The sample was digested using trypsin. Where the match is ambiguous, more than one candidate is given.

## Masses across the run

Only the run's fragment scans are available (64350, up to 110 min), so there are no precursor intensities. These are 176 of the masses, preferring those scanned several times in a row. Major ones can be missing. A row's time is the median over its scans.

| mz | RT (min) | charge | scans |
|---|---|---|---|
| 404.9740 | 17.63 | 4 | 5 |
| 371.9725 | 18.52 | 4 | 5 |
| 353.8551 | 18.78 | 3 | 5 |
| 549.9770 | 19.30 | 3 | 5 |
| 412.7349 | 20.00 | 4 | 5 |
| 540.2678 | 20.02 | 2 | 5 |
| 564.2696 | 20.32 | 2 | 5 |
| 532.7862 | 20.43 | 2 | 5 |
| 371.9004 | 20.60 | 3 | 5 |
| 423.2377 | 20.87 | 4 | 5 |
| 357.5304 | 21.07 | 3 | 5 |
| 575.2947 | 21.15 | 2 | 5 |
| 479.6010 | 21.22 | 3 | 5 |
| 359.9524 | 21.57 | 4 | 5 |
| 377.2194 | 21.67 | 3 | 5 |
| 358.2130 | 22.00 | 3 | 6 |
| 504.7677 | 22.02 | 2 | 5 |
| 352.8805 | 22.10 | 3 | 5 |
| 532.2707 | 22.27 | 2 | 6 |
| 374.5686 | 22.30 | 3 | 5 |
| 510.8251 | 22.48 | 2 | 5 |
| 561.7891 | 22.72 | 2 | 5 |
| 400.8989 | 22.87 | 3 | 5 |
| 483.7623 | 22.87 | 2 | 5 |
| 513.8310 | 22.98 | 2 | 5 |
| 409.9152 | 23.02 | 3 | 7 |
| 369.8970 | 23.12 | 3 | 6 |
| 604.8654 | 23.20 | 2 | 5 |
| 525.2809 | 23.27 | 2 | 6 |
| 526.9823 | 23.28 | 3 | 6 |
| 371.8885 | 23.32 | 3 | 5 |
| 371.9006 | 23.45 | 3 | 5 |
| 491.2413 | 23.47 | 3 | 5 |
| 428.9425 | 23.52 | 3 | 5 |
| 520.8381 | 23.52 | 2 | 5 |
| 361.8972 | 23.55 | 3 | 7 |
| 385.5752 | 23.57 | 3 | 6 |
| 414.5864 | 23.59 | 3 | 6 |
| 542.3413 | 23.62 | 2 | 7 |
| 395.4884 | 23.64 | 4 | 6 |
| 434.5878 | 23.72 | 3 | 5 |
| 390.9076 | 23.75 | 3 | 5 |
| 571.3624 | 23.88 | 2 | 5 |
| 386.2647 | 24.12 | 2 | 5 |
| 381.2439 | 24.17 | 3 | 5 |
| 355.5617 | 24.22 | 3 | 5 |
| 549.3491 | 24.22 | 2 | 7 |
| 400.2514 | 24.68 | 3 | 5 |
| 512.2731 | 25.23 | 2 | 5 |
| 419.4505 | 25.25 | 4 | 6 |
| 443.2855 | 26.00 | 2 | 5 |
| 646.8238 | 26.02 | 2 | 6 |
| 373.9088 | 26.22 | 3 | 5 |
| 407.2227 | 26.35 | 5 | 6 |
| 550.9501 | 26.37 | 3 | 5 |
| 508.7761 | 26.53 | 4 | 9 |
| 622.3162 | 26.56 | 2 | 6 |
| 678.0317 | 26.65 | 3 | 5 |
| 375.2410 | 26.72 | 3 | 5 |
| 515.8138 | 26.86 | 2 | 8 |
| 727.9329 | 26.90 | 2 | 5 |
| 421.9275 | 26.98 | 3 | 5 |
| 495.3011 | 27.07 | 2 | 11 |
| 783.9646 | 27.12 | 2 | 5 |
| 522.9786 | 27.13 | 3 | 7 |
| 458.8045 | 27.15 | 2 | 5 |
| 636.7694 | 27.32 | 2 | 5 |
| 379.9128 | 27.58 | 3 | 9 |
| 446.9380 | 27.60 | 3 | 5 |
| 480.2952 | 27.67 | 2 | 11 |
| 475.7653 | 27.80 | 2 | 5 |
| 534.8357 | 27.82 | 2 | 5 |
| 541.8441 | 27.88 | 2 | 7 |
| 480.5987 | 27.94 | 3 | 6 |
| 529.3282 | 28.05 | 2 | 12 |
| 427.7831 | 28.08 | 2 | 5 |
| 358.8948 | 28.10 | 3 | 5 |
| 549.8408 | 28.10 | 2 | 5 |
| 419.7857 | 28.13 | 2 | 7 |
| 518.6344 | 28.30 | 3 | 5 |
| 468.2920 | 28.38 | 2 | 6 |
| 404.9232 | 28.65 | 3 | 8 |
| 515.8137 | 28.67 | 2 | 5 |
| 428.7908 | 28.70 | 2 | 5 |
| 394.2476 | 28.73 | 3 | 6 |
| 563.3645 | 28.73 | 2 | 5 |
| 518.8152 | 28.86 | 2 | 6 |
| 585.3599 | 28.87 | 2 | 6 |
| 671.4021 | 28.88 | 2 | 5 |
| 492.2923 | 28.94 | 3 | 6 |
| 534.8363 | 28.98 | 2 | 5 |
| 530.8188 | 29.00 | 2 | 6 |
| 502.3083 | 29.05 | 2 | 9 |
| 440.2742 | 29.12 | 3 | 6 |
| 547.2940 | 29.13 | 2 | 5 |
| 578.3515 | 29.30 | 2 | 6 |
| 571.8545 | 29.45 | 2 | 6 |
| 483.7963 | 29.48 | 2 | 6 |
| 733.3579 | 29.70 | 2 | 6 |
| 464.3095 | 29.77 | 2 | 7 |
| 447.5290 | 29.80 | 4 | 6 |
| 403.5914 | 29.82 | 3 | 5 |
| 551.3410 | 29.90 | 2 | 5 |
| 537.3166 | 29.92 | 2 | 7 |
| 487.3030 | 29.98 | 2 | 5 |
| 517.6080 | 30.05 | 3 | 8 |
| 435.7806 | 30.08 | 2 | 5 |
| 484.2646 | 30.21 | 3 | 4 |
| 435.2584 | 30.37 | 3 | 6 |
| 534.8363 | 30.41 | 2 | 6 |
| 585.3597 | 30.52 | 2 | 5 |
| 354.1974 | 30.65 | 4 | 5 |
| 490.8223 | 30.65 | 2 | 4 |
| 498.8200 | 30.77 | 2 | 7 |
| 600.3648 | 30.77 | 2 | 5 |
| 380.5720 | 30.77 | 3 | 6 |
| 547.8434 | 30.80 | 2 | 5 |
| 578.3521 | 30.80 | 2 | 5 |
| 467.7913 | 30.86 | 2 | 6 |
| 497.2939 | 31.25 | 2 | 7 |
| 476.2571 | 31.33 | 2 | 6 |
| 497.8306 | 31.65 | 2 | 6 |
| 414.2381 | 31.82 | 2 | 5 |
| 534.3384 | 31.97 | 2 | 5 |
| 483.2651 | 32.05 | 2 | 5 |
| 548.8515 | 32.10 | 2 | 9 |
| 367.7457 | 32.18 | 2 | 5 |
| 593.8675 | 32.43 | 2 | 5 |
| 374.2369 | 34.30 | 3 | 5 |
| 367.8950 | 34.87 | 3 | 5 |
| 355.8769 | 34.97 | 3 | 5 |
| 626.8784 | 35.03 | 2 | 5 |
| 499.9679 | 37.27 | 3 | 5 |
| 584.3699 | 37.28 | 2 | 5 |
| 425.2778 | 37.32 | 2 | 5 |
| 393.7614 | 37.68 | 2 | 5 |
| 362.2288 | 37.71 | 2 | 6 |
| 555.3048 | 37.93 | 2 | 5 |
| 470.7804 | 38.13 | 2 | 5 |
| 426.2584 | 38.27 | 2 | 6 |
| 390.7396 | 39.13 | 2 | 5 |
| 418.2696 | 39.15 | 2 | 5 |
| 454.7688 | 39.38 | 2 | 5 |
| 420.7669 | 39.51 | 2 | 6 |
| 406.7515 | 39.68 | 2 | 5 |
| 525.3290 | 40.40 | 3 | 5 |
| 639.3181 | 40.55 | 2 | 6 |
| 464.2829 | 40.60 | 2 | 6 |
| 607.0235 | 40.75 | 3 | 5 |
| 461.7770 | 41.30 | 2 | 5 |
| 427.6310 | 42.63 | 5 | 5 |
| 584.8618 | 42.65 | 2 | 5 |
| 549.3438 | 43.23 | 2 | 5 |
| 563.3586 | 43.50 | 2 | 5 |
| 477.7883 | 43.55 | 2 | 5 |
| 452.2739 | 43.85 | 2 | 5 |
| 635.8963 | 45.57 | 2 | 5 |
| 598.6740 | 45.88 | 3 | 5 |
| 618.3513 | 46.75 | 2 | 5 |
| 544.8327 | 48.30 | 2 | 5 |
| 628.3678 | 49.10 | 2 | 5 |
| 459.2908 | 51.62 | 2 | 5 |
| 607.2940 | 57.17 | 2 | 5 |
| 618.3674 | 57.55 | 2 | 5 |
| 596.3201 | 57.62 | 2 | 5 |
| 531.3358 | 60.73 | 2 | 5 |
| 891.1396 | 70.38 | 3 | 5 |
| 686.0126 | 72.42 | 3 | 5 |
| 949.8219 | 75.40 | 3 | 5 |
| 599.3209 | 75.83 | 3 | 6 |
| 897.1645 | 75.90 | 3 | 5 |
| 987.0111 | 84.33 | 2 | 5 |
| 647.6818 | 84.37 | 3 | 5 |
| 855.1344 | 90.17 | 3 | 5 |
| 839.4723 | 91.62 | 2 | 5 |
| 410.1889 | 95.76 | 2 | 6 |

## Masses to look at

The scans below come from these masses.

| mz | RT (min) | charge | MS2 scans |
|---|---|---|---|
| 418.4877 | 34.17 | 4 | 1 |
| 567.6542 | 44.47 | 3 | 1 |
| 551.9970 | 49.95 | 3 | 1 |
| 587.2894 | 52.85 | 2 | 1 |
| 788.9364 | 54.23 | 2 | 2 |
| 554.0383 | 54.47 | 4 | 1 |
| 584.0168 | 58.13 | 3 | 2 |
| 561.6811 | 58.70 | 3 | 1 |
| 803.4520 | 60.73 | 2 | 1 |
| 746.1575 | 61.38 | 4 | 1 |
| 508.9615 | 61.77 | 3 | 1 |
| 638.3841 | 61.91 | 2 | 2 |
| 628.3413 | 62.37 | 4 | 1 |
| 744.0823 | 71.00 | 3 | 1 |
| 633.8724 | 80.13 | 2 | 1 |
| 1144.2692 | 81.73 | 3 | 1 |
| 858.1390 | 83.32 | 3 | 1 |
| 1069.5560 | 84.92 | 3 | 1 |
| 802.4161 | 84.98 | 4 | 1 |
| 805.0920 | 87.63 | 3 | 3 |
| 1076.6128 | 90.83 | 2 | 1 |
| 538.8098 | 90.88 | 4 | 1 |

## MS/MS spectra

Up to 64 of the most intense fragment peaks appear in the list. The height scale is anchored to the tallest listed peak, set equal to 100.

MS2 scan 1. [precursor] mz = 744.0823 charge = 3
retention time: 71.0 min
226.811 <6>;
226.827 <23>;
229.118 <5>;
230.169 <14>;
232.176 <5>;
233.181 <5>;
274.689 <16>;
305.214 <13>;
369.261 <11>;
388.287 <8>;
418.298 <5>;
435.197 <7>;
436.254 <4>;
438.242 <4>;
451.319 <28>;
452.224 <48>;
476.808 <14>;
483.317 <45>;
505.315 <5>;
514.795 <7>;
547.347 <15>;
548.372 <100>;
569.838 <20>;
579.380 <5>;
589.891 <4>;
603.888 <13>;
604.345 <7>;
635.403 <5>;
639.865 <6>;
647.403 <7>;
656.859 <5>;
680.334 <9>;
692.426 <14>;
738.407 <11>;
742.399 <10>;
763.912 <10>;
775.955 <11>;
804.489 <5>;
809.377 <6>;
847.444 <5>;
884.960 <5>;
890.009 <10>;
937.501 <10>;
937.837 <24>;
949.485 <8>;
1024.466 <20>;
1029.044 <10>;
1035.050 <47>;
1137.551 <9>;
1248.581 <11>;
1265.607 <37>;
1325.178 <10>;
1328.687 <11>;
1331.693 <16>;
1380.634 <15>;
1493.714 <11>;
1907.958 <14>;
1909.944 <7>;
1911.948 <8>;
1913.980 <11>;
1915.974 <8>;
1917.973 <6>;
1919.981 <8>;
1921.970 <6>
Peaks accounted for: 452.224 y3+, 483.317 b3++, 1265.607 y10+, 1024.466 y8+, 547.347 b4++, 1380.634 y11+, 603.888 b5++, 305.214 cleaved tag, 1248.581 y10-NH3+, 369.261 b1++, 775.955 b8++, 738.407 parent-NH3+++, 1493.714 y12+, 890.009 b10++, 680.334 y5+, 1137.551 y9+, 647.403 b6++, 435.197 y3-NH3+, 809.377 y6+
Proposed peptides:
- (+304.21)-K(+304.21)IDQLSQELDNYR (99%)

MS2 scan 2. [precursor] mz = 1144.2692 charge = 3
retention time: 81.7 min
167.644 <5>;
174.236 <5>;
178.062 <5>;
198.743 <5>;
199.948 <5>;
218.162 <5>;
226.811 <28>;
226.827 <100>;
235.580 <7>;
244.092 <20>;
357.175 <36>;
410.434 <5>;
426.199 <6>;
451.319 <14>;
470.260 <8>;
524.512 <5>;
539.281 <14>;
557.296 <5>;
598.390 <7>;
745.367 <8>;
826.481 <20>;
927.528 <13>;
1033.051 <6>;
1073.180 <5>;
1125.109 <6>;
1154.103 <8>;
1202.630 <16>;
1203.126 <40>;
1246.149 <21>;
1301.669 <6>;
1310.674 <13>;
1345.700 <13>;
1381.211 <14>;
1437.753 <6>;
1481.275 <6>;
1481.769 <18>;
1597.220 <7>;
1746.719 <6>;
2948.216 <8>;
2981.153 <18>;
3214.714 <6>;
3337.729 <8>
Peaks accounted for: 1203.126 y19++ isotope, 357.175 b3+, 1246.149 y20++, 244.092 b2+, 826.481 y4+, 1481.769 y25++ isotope, 1202.630 y19++, 451.319 y1+, 1381.211 y23++, 539.281 b5-H2O+, 927.528 y5+, 1345.700 y22++, 470.260 b4+, 1154.103 y18++, 598.390 y2+, 1301.669 y21-NH3++, 1437.753 y24++, 1033.051 y16++, 1481.275 y25++, 557.296 b5+
Proposed peptides:
- NELLSLAAQSPNQVTGVRPNGLEDTPMFK(+304.21) (99%)

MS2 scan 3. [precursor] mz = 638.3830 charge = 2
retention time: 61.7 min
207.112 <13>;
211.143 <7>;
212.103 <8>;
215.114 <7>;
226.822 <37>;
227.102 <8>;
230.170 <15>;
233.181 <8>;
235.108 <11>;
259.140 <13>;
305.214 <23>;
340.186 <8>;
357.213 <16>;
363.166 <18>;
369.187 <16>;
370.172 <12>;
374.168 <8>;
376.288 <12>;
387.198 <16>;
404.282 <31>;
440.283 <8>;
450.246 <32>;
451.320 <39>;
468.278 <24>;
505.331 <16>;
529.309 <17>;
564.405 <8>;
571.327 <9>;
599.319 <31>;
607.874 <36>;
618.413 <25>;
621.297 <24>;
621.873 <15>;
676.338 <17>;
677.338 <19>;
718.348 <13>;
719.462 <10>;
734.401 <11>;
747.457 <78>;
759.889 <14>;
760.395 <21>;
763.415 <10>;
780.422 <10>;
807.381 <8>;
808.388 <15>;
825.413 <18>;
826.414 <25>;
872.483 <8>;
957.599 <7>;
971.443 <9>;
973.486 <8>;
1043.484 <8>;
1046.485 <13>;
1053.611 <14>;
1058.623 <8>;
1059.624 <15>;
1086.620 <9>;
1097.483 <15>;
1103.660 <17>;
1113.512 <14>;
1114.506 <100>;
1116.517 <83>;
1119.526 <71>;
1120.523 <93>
Peaks accounted for: none
Proposed peptides: unknown

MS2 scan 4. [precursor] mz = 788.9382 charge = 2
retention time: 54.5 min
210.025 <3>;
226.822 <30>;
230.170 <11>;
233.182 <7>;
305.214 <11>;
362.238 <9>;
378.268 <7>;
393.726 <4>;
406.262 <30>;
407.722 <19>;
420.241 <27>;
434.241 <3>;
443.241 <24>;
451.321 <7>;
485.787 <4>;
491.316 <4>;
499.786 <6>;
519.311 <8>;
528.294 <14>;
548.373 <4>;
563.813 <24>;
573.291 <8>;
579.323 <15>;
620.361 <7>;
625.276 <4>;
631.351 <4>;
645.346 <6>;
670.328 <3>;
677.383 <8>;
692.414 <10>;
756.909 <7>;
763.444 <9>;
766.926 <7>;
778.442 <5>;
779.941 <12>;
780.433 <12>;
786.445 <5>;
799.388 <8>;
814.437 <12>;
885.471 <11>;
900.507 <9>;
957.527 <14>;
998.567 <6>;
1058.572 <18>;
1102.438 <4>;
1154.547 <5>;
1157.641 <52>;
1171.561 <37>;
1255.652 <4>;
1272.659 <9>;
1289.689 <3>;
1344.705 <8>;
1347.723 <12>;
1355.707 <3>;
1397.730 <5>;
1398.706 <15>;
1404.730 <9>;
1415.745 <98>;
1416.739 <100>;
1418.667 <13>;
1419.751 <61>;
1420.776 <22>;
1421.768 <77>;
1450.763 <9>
Peaks accounted for: 1157.641 y11+, 420.241 b1+, 563.813 b9++, 443.241 b6++, 1058.572 y10+, 579.323 y5+, 957.527 y9+, 528.294 b8++, 780.433 parent-NH3++, 779.941 parent-H2O++, 814.437 b5+, 885.471 b6+, 305.214 cleaved tag, 692.414 y6+, 763.444 y7+, 900.507 y8+, 677.383 b4+, 519.311 b2+, 620.361 b3+, 998.567 b7+, 499.786 b7++, 645.346 b10++, 786.445 a5+, 491.316 a2+, 434.241 y3-NH3+, 1289.689 b10+
Proposed peptides:
- (+304.21)-DVTGHAIGAYIR (99%)
Further peaks fit a co-eluting peptide: (+304.21)-TPFGAPEFHNR, charge 2, m/z 788.91; its peaks: 573.291 y4+, 778.442 b5+, 799.388 y6+, 1171.561 y10+

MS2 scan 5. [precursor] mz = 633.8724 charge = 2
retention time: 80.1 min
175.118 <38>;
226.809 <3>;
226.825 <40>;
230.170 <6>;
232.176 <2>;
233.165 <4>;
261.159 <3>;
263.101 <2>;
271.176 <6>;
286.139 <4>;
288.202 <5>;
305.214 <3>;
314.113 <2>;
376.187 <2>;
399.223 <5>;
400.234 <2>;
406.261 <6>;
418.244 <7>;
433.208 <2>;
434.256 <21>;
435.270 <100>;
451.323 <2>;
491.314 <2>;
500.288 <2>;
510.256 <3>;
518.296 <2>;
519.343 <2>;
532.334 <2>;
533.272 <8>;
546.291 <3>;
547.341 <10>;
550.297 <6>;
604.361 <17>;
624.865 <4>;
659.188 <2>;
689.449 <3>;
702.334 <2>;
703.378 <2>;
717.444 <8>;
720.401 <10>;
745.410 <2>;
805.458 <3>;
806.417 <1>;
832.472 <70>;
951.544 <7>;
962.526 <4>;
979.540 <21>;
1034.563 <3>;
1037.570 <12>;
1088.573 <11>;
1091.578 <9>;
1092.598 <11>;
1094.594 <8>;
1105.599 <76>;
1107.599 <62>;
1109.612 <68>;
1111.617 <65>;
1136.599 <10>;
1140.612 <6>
Peaks accounted for: 435.270 y3+, 832.472 b5+, 175.118 y1+, 979.540 b6+, 434.256 b1+, 604.361 b3+, 720.401 y6+, 547.341 b2+, 533.272 y4-NH3+, 717.444 b4+, 418.244 y3-NH3+, 951.544 a6+, 271.176 y2-NH3+, 550.297 y4+, 406.261 a1+, 399.223 int LGLD, 288.202 y2+, 233.165 int FI-CO, 624.865 parent-H2O++, 286.139 int GLD, 305.214 cleaved tag, 261.159 int FI, 689.449 a4+, 703.378 y6-NH3+, 263.101 int DF, 433.208 int GLDF, 376.187 int LDF, 519.343 a2+
Proposed peptides:
- (+304.21)-ELGLDFIR (99%)

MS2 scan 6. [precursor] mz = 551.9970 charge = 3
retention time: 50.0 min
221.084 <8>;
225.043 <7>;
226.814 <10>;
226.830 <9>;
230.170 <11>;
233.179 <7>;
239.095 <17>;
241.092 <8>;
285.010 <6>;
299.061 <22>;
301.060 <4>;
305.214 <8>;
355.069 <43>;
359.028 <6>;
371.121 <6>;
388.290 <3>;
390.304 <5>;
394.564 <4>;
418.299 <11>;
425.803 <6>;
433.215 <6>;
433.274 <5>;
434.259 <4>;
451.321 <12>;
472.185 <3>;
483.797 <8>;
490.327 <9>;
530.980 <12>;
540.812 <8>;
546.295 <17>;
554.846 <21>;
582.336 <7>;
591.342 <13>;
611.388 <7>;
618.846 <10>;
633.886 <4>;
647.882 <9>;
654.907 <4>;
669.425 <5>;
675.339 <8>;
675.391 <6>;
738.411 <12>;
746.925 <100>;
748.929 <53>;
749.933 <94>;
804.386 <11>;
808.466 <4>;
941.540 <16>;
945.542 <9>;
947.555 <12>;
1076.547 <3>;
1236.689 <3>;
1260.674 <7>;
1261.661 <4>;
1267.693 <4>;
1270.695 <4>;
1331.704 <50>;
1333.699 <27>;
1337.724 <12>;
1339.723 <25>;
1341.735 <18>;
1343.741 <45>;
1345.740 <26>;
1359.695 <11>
Peaks accounted for: 554.846 b4++, 546.295 y5+, 804.386 y7+, 418.299 b1+, 618.846 y8++, 490.327 b3++, 675.339 y6+, 305.214 cleaved tag, 611.388 b5++, 425.803 b2++, 433.215 y4+, 390.304 a1+, 654.907 b6++, 1236.689 y8+
Proposed peptides:
- (+304.21)-IK(+304.21)EELSNGR (90%)

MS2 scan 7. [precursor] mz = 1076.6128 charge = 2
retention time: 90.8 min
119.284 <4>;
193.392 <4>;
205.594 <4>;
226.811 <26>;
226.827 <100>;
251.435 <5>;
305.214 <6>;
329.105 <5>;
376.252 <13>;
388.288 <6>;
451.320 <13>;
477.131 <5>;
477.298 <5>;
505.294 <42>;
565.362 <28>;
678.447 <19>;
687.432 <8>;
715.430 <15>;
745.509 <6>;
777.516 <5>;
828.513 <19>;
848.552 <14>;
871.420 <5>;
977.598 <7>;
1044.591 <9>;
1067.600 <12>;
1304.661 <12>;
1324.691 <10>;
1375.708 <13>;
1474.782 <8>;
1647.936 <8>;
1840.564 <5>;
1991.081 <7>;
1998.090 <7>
Peaks accounted for: 505.294 b2+, 565.362 y2+, 678.447 y3+, 828.513 b5+, 715.430 b4+, 848.552 y5+, 451.320 y1+, 1375.708 b10+, 376.252 b1+, 1304.661 b9+, 1067.600 parent-H2O++, 1044.591 b7+, 1647.936 y12+, 1474.782 b11+, 687.432 a4+, 977.598 y6+, 305.214 cleaved tag, 777.516 y4+, 477.298 a2+
Proposed peptides:
- (+304.21)-AEPLISEMEAVINK(+304.21) (99%)

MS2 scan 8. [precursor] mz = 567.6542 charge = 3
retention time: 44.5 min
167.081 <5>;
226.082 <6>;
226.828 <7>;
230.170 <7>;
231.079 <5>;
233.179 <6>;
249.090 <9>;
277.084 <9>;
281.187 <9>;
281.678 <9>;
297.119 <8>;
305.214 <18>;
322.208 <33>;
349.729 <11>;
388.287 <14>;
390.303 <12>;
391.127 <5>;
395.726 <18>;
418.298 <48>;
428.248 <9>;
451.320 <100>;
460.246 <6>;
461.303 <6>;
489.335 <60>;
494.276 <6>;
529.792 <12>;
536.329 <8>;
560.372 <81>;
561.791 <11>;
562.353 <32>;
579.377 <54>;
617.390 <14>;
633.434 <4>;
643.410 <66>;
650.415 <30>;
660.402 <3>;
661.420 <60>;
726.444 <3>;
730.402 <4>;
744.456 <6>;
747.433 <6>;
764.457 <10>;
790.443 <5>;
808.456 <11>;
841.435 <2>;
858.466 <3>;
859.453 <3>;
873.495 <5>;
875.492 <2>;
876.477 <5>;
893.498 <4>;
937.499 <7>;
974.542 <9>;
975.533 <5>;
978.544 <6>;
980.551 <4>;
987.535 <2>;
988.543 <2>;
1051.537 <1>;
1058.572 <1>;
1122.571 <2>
Peaks accounted for: 451.320 y1+, 560.372 b3+, 643.410 b4-H2O+, 661.420 b4+, 489.335 b2+, 579.377 y2+, 418.298 b1+, 562.353 y2-NH3+, 650.415 y3+, 305.214 cleaved tag, 390.303 a1+, 808.456 b5+, 764.457 y4+, 277.084 int M(+15.99)E, 249.090 int TM(+15.99), 281.678 y2-NH3++, 937.499 b6+, 747.433 y4-NH3+, 744.456 b5-CH4SO+, 876.477 y5-NH3+, 391.127 int M(+15.99)EN, 231.079 int TM(+15.99)-H2O, 873.495 b6-CH4SO+, 790.443 b5-H2O+, 893.498 y5+, 875.492 y5-H2O+, 988.543 b7-CH4SO+ isotope, 987.535 b7-CH4SO+, 1122.571 b8+, 1051.537 b7+, 1058.572 b8-CH4SO+
Proposed peptides:
- (+304.21)-IAATM(+15.99)ENAQK(+304.21) (99%)

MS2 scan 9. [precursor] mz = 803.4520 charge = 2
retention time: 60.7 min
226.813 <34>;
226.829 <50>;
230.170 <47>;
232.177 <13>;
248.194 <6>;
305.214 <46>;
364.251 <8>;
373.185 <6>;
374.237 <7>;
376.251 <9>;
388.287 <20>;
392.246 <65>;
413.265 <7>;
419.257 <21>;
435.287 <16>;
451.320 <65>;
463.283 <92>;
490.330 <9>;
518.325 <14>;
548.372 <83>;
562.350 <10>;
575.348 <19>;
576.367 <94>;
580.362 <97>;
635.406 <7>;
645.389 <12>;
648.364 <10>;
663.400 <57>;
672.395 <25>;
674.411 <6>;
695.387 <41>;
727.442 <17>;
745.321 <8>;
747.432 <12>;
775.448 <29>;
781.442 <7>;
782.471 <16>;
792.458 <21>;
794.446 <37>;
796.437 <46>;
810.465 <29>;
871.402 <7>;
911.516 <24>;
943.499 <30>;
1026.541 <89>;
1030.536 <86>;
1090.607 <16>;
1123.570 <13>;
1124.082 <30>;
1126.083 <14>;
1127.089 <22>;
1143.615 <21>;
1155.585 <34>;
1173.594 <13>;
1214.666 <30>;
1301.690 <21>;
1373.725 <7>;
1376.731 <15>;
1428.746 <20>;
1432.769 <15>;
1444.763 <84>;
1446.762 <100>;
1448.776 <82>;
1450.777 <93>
Peaks accounted for: 580.362 y2+, 576.367 b3+, 463.283 b2+, 1026.541 b7+, 1030.536 y6+, 548.372 a3+, 451.320 y1+, 392.246 b1+, 663.400 b4+, 796.437 y4+, 305.214 cleaved tag, 695.387 y3+, 794.446 parent-H2O++, 1155.585 b8+, 1214.666 y8+, 943.499 y5+, 810.465 b5+, 911.516 b6+, 792.458 b5-H2O+, 1143.615 y7+, 782.471 a5+, 435.287 a2+, 645.389 b4-H2O+, 562.350 y2-H2O+, 364.251 a1+, 635.406 a4+
Proposed peptides:
- (+304.21)-SAISFTDEK(+304.21) (99%)

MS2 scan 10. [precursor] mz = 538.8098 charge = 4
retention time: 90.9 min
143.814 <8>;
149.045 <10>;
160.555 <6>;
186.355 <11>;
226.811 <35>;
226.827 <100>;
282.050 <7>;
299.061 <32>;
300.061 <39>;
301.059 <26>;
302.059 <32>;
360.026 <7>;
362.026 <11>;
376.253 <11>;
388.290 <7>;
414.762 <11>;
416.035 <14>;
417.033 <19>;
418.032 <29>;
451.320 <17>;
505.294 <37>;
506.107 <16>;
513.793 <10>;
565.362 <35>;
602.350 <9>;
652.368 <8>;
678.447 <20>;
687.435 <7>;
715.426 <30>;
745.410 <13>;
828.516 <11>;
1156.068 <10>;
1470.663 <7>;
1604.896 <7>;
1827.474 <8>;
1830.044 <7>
Same neutral mass as scan 7, at another charge and at about the same time. The peaks in common include that scan's b1+, b2+, b4+, b5+, y1+, y2+ and y3+.
Peaks accounted for: 505.294 b2+, 565.362 y2+, 715.426 b4+, 678.447 y3+, 451.320 y1+, 376.253 b1+, 828.516 b5+, 602.350 b3+, 687.435 a4+
Proposed peptides:
- (+304.21)-AEPLISEMEAVINK(+304.21) (99%)

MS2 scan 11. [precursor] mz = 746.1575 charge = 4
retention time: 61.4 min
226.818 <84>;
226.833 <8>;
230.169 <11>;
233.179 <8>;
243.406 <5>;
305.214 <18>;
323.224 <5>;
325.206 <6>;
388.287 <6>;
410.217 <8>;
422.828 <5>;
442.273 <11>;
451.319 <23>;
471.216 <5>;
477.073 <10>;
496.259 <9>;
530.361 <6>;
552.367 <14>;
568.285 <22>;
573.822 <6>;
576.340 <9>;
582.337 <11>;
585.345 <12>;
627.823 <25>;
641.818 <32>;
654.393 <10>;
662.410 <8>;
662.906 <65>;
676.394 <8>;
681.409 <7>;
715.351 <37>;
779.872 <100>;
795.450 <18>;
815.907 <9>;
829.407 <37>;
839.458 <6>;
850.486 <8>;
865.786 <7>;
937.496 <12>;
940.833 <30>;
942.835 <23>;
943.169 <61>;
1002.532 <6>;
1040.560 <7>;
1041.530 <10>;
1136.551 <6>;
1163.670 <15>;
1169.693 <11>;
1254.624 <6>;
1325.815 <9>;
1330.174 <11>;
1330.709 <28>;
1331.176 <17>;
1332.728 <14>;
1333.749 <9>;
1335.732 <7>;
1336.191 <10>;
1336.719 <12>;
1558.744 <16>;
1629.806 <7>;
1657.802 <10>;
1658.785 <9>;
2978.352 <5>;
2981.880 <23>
Peaks accounted for: 779.872 b12++, 662.906 y6++, 829.407 b13++, 715.351 b11++, 641.818 b10++, 451.319 y1+, 568.285 b9++, 795.450 y4+, 305.214 cleaved tag, 1558.744 b12+, 552.367 y2+, 442.273 y6+++, 654.393 y6-NH3++, 1657.802 b13+, 496.259 b7++, 576.340 b2+, 410.217 b5++, 676.394 int K(+304.21)NE, 681.409 y3+, 1629.806 a13+, 530.361 int PK(+304.21)
Proposed peptides:
- (+304.21)-RN(+0.98)GGEATSGFFEVPK(+304.21)NETK(+304.21) (98%)

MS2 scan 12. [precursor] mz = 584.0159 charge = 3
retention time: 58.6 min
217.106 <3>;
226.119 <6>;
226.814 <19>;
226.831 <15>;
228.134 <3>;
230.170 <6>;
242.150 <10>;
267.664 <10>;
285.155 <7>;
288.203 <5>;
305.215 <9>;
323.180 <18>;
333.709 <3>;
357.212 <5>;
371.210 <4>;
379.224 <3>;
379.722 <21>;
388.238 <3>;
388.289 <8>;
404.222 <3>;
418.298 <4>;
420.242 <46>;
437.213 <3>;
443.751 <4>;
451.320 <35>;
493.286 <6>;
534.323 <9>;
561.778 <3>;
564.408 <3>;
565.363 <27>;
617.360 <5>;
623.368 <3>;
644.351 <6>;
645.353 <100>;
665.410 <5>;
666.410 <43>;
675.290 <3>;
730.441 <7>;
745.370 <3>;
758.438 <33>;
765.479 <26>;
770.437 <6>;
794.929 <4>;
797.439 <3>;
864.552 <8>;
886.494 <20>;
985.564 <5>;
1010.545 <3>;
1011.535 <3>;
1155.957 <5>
Peaks accounted for: 645.353 b3+, 420.242 b1+, 666.410 y3+, 451.320 y1+, 758.438 b4+, 565.363 y2+, 765.479 y4+, 886.494 b5+, 242.150 int QL, 305.215 cleaved tag, 864.552 y5+, 730.441 a4+, 226.119 int PQ, 985.564 b6+, 617.360 a3+, 228.134 int QV, 333.709 y3++
Proposed peptides:
- (+304.21)-DPQLQVVTNK(+304.21) (99%)

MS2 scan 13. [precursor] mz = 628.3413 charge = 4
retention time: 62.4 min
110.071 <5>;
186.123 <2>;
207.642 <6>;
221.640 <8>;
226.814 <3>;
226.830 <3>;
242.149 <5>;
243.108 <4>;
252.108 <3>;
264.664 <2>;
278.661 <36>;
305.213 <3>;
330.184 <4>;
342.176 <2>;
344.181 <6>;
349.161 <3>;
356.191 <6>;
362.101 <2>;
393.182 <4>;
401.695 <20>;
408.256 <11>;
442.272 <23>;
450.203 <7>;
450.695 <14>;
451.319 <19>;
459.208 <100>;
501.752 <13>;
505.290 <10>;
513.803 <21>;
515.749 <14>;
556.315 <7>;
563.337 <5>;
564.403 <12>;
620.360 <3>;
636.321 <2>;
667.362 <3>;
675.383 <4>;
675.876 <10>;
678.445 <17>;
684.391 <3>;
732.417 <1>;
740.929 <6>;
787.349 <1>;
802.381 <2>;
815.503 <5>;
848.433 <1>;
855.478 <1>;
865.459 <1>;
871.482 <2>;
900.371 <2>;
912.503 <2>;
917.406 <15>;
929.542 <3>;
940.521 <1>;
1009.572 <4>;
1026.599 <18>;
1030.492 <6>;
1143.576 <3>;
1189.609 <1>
Peaks accounted for: 459.208 b5++, 278.661 b2++, 442.272 b1+, 513.803 y6++, 401.695 b4++, 451.319 y1+, 1026.599 y6+, 678.445 y3+, 917.406 b5+, 515.749 b6++, 450.695 b5-NH3++, 564.403 y2+, 408.256 y4++, 505.290 y6-NH3++, 675.876 y9-NH3++, 221.640 b1++, 556.315 b2+, 450.203 b5-H2O++, 740.929 y10++, 356.191 int LQN, 344.181 b3++, 1030.492 b6+, 110.071 immonium H, 815.503 y4+, 242.149 int LQ, 563.337 y7++, 393.182 b4-NH3++, 1009.572 y6-NH3+, 243.108 int QN, 305.213 cleaved tag, 349.161 int PNH, 1143.576 b7+, 929.542 y5+, 684.391 y9++, 620.360 y8++, 252.108 int NH, 802.381 b4+, 362.101 int MDD, 342.176 int QNV, 636.321 b8++, 912.503 y13++, 732.417 y10-NH3++
Proposed peptides:
- (+304.21)-HNMDDILQNVPNHNIK(+304.21) (99%)

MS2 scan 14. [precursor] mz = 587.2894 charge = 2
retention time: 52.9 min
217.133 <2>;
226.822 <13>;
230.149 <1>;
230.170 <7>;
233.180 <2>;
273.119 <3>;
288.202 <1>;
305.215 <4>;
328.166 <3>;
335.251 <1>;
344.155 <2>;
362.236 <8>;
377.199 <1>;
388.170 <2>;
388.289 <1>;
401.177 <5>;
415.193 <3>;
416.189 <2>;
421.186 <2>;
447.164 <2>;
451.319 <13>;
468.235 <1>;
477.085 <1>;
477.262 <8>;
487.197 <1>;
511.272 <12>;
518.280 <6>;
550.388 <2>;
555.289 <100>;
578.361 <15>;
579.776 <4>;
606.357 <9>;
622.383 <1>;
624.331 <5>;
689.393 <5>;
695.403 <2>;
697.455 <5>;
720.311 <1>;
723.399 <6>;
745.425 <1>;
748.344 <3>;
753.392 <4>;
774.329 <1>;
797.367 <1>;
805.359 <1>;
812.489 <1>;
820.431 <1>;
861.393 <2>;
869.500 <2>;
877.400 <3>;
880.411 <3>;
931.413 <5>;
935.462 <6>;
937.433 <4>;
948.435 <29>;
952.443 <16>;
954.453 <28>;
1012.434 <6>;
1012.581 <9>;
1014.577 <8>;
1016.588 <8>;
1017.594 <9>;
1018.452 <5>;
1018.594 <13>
Peaks accounted for: 555.289 parent-CH4SO++, 578.361 a3+, 606.357 b3+, 362.236 b1+, 935.462 b6-CH4SO+, 689.393 b4-CH4SO+, 753.392 b4+, 305.215 cleaved tag, 273.119 y2-NH3+, 748.344 y6-CH4SO+, 421.186 y3+, 820.431 b5-CH4SO+
Proposed peptides:
- (+304.21)-GPFM(+15.99)MDR (85%)
- anything else (15%)

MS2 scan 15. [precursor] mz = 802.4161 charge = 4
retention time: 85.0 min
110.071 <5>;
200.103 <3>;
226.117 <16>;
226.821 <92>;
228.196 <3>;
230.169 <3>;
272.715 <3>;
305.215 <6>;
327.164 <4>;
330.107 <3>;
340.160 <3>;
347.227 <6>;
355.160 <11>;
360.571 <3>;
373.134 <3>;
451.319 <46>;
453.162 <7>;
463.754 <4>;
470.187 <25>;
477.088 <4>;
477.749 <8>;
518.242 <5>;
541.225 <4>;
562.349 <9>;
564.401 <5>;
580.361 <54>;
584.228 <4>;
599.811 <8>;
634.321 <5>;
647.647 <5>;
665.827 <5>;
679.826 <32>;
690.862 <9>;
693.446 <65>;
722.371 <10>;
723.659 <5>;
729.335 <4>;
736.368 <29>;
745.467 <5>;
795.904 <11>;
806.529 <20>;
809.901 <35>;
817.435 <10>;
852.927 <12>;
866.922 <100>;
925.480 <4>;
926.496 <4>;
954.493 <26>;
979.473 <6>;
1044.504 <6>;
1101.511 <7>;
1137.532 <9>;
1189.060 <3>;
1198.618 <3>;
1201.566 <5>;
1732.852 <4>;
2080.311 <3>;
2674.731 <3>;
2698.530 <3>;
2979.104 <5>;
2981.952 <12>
Peaks accounted for: 866.922 b12++, 693.446 y3+, 580.361 y2+, 451.319 y1+, 809.901 b11++, 679.826 b9++, 736.368 b10++, 954.493 b6+, 470.187 int PQED, 806.529 y4+, 226.117 int PQ, 355.160 int PQE, 817.435 b5+, 562.349 y2-H2O+, 477.749 b6++, 599.811 b8++, 1101.511 b16++, 305.215 cleaved tag, 979.473 b14++, 347.227 y3++, 110.071 immonium H, 518.242 int PFC(+57.02)L, 926.496 a6+, 1732.852 b12+, 541.225 int PQEDA, 340.160 int NPQ, 200.103 int AQ, 1198.618 b8+, 373.134 int QED
Proposed peptides:
- (+304.21)-SPVNDHPFC(+57.02)LFNPQEDAQILEK(+304.21) (99%)

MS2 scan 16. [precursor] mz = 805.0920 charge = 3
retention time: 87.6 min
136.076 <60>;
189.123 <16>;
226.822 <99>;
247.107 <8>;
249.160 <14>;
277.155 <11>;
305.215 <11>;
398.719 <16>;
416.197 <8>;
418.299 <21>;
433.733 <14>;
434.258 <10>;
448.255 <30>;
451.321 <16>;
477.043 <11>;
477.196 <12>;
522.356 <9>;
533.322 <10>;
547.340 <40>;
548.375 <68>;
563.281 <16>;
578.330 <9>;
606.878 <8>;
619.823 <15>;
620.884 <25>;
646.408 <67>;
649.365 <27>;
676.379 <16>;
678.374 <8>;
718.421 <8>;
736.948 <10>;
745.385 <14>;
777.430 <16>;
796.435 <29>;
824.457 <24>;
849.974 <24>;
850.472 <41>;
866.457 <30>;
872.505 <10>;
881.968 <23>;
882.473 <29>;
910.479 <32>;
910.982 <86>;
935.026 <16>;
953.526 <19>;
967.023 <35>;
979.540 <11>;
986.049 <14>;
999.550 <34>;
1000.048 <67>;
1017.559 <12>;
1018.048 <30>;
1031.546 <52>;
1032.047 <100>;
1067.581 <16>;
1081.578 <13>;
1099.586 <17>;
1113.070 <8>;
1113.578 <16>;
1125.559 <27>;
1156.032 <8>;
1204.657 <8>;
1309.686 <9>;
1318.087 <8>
Peaks accounted for: 1032.047 b15++ isotope, 646.408 b3+, 136.076 immonium Y, 1031.546 b15++, 547.340 b2+, 967.023 b14++, 910.479 b13++, 882.473 b12++ isotope, 620.884 b8++, 824.457 b11++, 881.968 b12++, 418.299 b1+, 1113.578 b16++ isotope, 189.123 y2+, 305.215 cleaved tag, 872.505 b5+, 1113.070 b16++
Proposed peptides:
- (+304.21)-IEVPEVLRPYM(+15.99)N(+0.98)GLEYIG (95%)

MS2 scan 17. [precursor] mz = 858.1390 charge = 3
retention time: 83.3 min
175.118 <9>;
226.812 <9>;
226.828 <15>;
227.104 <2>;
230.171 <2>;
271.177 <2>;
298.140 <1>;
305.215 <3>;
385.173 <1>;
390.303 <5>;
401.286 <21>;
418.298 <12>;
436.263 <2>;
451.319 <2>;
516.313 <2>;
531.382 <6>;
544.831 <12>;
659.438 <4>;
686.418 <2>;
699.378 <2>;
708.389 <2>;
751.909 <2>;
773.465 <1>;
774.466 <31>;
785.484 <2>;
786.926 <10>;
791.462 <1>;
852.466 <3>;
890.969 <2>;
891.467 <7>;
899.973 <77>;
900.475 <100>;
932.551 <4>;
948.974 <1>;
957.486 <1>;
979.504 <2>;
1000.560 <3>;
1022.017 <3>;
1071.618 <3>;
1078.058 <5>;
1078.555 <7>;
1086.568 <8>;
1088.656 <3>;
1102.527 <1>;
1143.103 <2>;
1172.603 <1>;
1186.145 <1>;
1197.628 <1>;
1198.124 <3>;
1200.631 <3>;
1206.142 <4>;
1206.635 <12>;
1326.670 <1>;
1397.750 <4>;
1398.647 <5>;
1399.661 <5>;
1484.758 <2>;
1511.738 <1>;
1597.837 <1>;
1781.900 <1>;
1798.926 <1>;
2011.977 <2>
Peaks accounted for: 900.475 y16++ isotope, 899.973 y16++, 774.466 b4+, 401.286 y3+, 418.298 b1+, 544.831 y9++, 786.926 y14++, 175.118 y1+, 1086.568 b17++, 1078.555 y19++ isotope, 891.467 y16-NH3++, 531.382 b2+, 390.303 a1+, 1078.058 y19++, 932.551 y8+, 659.438 b3+, 1397.750 y12-NH3+, 305.215 cleaved tag, 1000.560 b6+, 1088.656 y9+, 852.466 parent-NH3+++, 890.969 y16-H2O++, 699.378 y12-NH3++, 686.418 y6+, 1143.103 b18++, 1484.758 b11+, 227.104 int PE, 785.484 y7+, 516.313 y4+, 271.177 y2-NH3+, 1798.926 y16+, 1781.900 y16-NH3+, 298.140 int PEA, 948.974 y17-NH3++, 385.173 int PEAS, 957.486 y17++
Proposed peptides:
- (+304.21)-ILQDPEASPNDRFVAVDLLR (99%)

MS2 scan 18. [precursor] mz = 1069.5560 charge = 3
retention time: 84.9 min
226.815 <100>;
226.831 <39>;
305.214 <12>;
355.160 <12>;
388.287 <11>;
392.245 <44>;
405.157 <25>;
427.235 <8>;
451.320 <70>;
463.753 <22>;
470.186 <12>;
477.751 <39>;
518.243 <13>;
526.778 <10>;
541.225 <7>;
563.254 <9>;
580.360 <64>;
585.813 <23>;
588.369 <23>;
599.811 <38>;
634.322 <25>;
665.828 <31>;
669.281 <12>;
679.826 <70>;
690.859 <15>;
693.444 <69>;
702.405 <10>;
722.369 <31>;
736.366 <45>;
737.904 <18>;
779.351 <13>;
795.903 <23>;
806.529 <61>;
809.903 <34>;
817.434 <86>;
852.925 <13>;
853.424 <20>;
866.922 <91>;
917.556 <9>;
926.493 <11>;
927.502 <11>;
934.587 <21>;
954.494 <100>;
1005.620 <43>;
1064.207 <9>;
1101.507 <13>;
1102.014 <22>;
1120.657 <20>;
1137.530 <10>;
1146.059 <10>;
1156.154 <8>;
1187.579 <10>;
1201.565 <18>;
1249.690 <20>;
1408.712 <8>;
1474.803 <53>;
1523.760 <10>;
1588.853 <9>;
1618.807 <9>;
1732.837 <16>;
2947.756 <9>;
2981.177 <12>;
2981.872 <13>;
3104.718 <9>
The same neutral mass as scan 15, at another charge and at about the same time. Recurring here: that scan's b11++, b12+, b12++, b16++, y1+, y2+, y3+ and y4+.
Peaks accounted for: 954.494 b6+, 866.922 b12++, 817.434 b5+, 451.320 y1+, 679.826 b9++, 693.444 y3+, 580.360 y2+, 806.529 y4+, 1474.803 y10+, 736.366 b10++, 392.245 b1+, 1005.620 y6+, 477.751 b6++, 599.811 b8++, 809.903 b11++, 405.157 int PFC(+57.02), 588.369 b3+, 1102.014 b16++ isotope, 934.587 y5+, 1120.657 y7+, 1249.690 y8+, 737.904 y10++, 1732.837 b12+, 1101.507 b16++, 518.243 int PFC(+57.02)L, 779.351 int PFC(+57.02)LFN, 305.214 cleaved tag, 669.281 int PQEDAQ, 355.160 int PQE, 470.186 int PQED, 927.502 a6+ isotope, 926.493 a6+, 702.405 b4+, 1618.807 b11+, 917.556 y5-NH3+, 563.254 int PVNDH, 1588.853 y11+, 541.225 int PQEDA
Proposed peptides:
- (+304.21)-SPVNDHPFC(+57.02)LFNPQEDAQILEK(+304.21) (99%)

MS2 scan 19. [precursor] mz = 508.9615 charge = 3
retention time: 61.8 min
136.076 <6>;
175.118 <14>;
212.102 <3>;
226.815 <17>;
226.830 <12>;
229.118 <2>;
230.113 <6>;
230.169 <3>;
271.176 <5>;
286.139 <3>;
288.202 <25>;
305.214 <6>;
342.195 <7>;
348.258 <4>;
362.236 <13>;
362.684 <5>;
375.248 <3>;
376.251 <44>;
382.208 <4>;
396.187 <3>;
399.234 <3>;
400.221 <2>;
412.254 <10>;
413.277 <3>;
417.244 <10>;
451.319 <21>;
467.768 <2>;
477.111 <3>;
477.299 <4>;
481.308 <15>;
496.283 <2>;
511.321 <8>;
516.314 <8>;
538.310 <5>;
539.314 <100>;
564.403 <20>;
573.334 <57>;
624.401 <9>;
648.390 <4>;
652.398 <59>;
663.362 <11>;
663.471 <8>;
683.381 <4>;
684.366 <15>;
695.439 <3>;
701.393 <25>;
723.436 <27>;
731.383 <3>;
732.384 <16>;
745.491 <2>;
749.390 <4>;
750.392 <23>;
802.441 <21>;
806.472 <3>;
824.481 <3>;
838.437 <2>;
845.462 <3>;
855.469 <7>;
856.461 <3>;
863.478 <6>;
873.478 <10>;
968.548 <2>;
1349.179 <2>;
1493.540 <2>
Peaks accounted for: 539.314 b2+, 652.398 b3+, 573.334 y5+, 376.251 b1+, 723.436 b4+, 701.393 y6+, 288.202 y2+, 802.441 y7+, 684.366 y6-NH3+, 175.118 y1+, 873.478 y8+, 417.244 y3+, 624.401 a3+, 511.321 a2+, 516.314 y4+, 342.195 y6-H2O++, 855.469 y8-H2O+, 230.113 int TQ, 136.076 immonium Y, 305.214 cleaved tag, 271.176 y2-NH3+, 683.381 y6-H2O+, 348.258 a1+, 806.472 b5-H2O+, 286.139 int GVE, 824.481 b5+, 695.439 a4+, 399.234 y3-H2O+, 212.102 int TQ-H2O, 968.548 y9-H2O+, 229.118 int VE, 400.221 y3-NH3+
Proposed peptides:
- (+304.21)-AYLATQGVEIR (99%)
Further peaks fit a co-eluting peptide: (+304.21)-ATGESIVLK(+304.21), charge 3, m/z 509.32; its peaks: 451.319 y1+, 477.299 b2+, 564.403 y2+, 663.362 b4+, 663.471 y3+, 750.392 b5+, 863.478 b6+

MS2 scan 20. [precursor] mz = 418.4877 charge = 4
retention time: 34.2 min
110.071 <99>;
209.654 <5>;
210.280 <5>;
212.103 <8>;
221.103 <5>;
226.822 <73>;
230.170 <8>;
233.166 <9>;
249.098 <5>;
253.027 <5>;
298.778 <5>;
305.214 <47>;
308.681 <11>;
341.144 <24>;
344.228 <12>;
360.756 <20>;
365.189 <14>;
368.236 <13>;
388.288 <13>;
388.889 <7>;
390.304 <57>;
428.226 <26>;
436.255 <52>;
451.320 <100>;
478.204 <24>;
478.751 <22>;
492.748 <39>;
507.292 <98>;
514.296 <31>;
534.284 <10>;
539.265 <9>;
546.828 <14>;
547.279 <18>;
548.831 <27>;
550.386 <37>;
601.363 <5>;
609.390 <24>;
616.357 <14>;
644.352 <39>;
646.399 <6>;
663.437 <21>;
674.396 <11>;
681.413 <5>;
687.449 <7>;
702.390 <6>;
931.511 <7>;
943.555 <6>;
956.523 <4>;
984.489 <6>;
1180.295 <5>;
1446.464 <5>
Peaks accounted for: 451.320 y1+, 110.071 immonium H, 507.292 b2+, 436.255 b1+, 305.214 cleaved tag, 644.352 b3+, 492.748 b6++, 550.386 y2+, 514.296 y6++, 428.226 b5++, 478.204 int HPNE, 341.144 int PNE, 616.357 a3+, 344.228 y3++, 212.103 int PN, 388.889 y7+++, 687.449 y3+, 984.489 b6+
Proposed peptides:
- (+304.21)-MAHPNEHVK(+304.21) (99%)

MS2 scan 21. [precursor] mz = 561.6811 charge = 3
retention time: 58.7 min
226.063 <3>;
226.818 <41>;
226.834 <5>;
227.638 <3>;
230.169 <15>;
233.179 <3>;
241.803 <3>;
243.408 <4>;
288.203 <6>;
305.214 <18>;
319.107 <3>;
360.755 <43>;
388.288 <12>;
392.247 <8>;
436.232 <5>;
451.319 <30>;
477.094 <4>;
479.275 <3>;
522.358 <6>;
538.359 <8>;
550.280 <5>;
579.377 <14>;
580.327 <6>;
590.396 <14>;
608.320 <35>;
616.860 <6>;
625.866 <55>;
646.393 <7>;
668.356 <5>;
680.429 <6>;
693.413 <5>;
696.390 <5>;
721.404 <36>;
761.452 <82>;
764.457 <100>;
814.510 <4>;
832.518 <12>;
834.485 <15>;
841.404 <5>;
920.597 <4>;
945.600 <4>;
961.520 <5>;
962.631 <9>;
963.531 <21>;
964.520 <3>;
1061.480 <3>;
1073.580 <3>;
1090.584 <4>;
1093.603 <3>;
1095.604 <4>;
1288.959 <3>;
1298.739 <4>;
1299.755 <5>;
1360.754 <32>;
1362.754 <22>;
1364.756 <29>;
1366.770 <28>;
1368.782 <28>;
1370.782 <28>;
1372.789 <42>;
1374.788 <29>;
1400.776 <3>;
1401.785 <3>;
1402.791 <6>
Peaks accounted for: 360.755 y3++, 721.404 b4+, 608.320 b3+, 451.319 y1+, 963.531 b6+, 305.214 cleaved tag, 834.485 b5+, 590.396 y2-NH3+, 832.518 y4-NH3+, 962.631 y5+, 392.247 b1+, 538.359 y6++, 646.393 y8++, 616.860 b8++, 580.327 a3+, 693.413 a4+, 945.600 y5-NH3+, 479.275 b2+
Proposed peptides:
- (+304.21)-SSEIIELRK(+304.21) (99%)

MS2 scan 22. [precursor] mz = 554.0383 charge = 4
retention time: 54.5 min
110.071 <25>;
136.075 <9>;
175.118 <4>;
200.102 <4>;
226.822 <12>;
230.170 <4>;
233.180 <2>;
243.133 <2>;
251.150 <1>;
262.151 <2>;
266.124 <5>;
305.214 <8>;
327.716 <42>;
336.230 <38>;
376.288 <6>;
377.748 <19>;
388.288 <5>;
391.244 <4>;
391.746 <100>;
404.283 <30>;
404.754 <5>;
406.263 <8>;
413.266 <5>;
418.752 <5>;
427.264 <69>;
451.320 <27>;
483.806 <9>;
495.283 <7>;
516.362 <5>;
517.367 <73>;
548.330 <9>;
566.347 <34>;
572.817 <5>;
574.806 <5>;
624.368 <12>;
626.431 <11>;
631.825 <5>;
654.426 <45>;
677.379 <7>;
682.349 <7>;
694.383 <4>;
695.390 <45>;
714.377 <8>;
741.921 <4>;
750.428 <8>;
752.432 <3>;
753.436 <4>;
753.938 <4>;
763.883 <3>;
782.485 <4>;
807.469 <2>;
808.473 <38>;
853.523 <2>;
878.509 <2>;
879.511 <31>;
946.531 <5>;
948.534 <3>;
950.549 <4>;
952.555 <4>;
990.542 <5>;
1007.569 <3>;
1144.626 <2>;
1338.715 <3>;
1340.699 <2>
Peaks accounted for: none
Proposed peptides: not identified

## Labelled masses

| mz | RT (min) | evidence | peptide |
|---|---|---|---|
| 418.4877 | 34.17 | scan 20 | (+304.21)-MAHPNEHVK(+304.21) |
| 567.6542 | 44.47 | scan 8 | (+304.21)-IAATM(+15.99)ENAQK(+304.21) |
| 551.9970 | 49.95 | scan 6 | (+304.21)-IK(+304.21)EELSNGR |
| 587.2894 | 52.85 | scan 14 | (+304.21)-GPFM(+15.99)MDR |
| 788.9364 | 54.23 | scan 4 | (+304.21)-DVTGHAIGAYIR |
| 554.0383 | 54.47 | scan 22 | unlabelled |
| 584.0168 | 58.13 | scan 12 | (+304.21)-DPQLQVVTNK(+304.21) |
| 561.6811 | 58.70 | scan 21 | (+304.21)-SSEIIELRK(+304.21) |
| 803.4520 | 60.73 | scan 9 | (+304.21)-SAISFTDEK(+304.21) |
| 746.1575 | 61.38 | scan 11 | (+304.21)-RN(+0.98)GGEATSGFFEVPK(+304.21)NETK(+304.21) |
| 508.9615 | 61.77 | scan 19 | (+304.21)-AYLATQGVEIR |
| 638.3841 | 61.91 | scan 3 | unlabelled |
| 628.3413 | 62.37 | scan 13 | (+304.21)-HNMDDILQNVPNHNIK(+304.21) |
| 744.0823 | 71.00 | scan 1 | (+304.21)-K(+304.21)IDQLSQELDNYR |
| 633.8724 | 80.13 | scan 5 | (+304.21)-ELGLDFIR |
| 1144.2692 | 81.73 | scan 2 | NELLSLAAQSPNQVTGVRPNGLEDTPMFK(+304.21) |
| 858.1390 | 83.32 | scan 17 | (+304.21)-ILQDPEASPNDRFVAVDLLR |
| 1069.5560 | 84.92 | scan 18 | (+304.21)-SPVNDHPFC(+57.02)LFNPQEDAQILEK(+304.21) |
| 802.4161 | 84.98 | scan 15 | (+304.21)-SPVNDHPFC(+57.02)LFNPQEDAQILEK(+304.21) |
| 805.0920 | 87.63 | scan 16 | (+304.21)-IEVPEVLRPYM(+15.99)N(+0.98)GLEYIG |
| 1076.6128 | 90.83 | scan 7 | (+304.21)-AEPLISEMEAVINK(+304.21) |
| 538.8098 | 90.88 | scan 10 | (+304.21)-AEPLISEMEAVINK(+304.21) |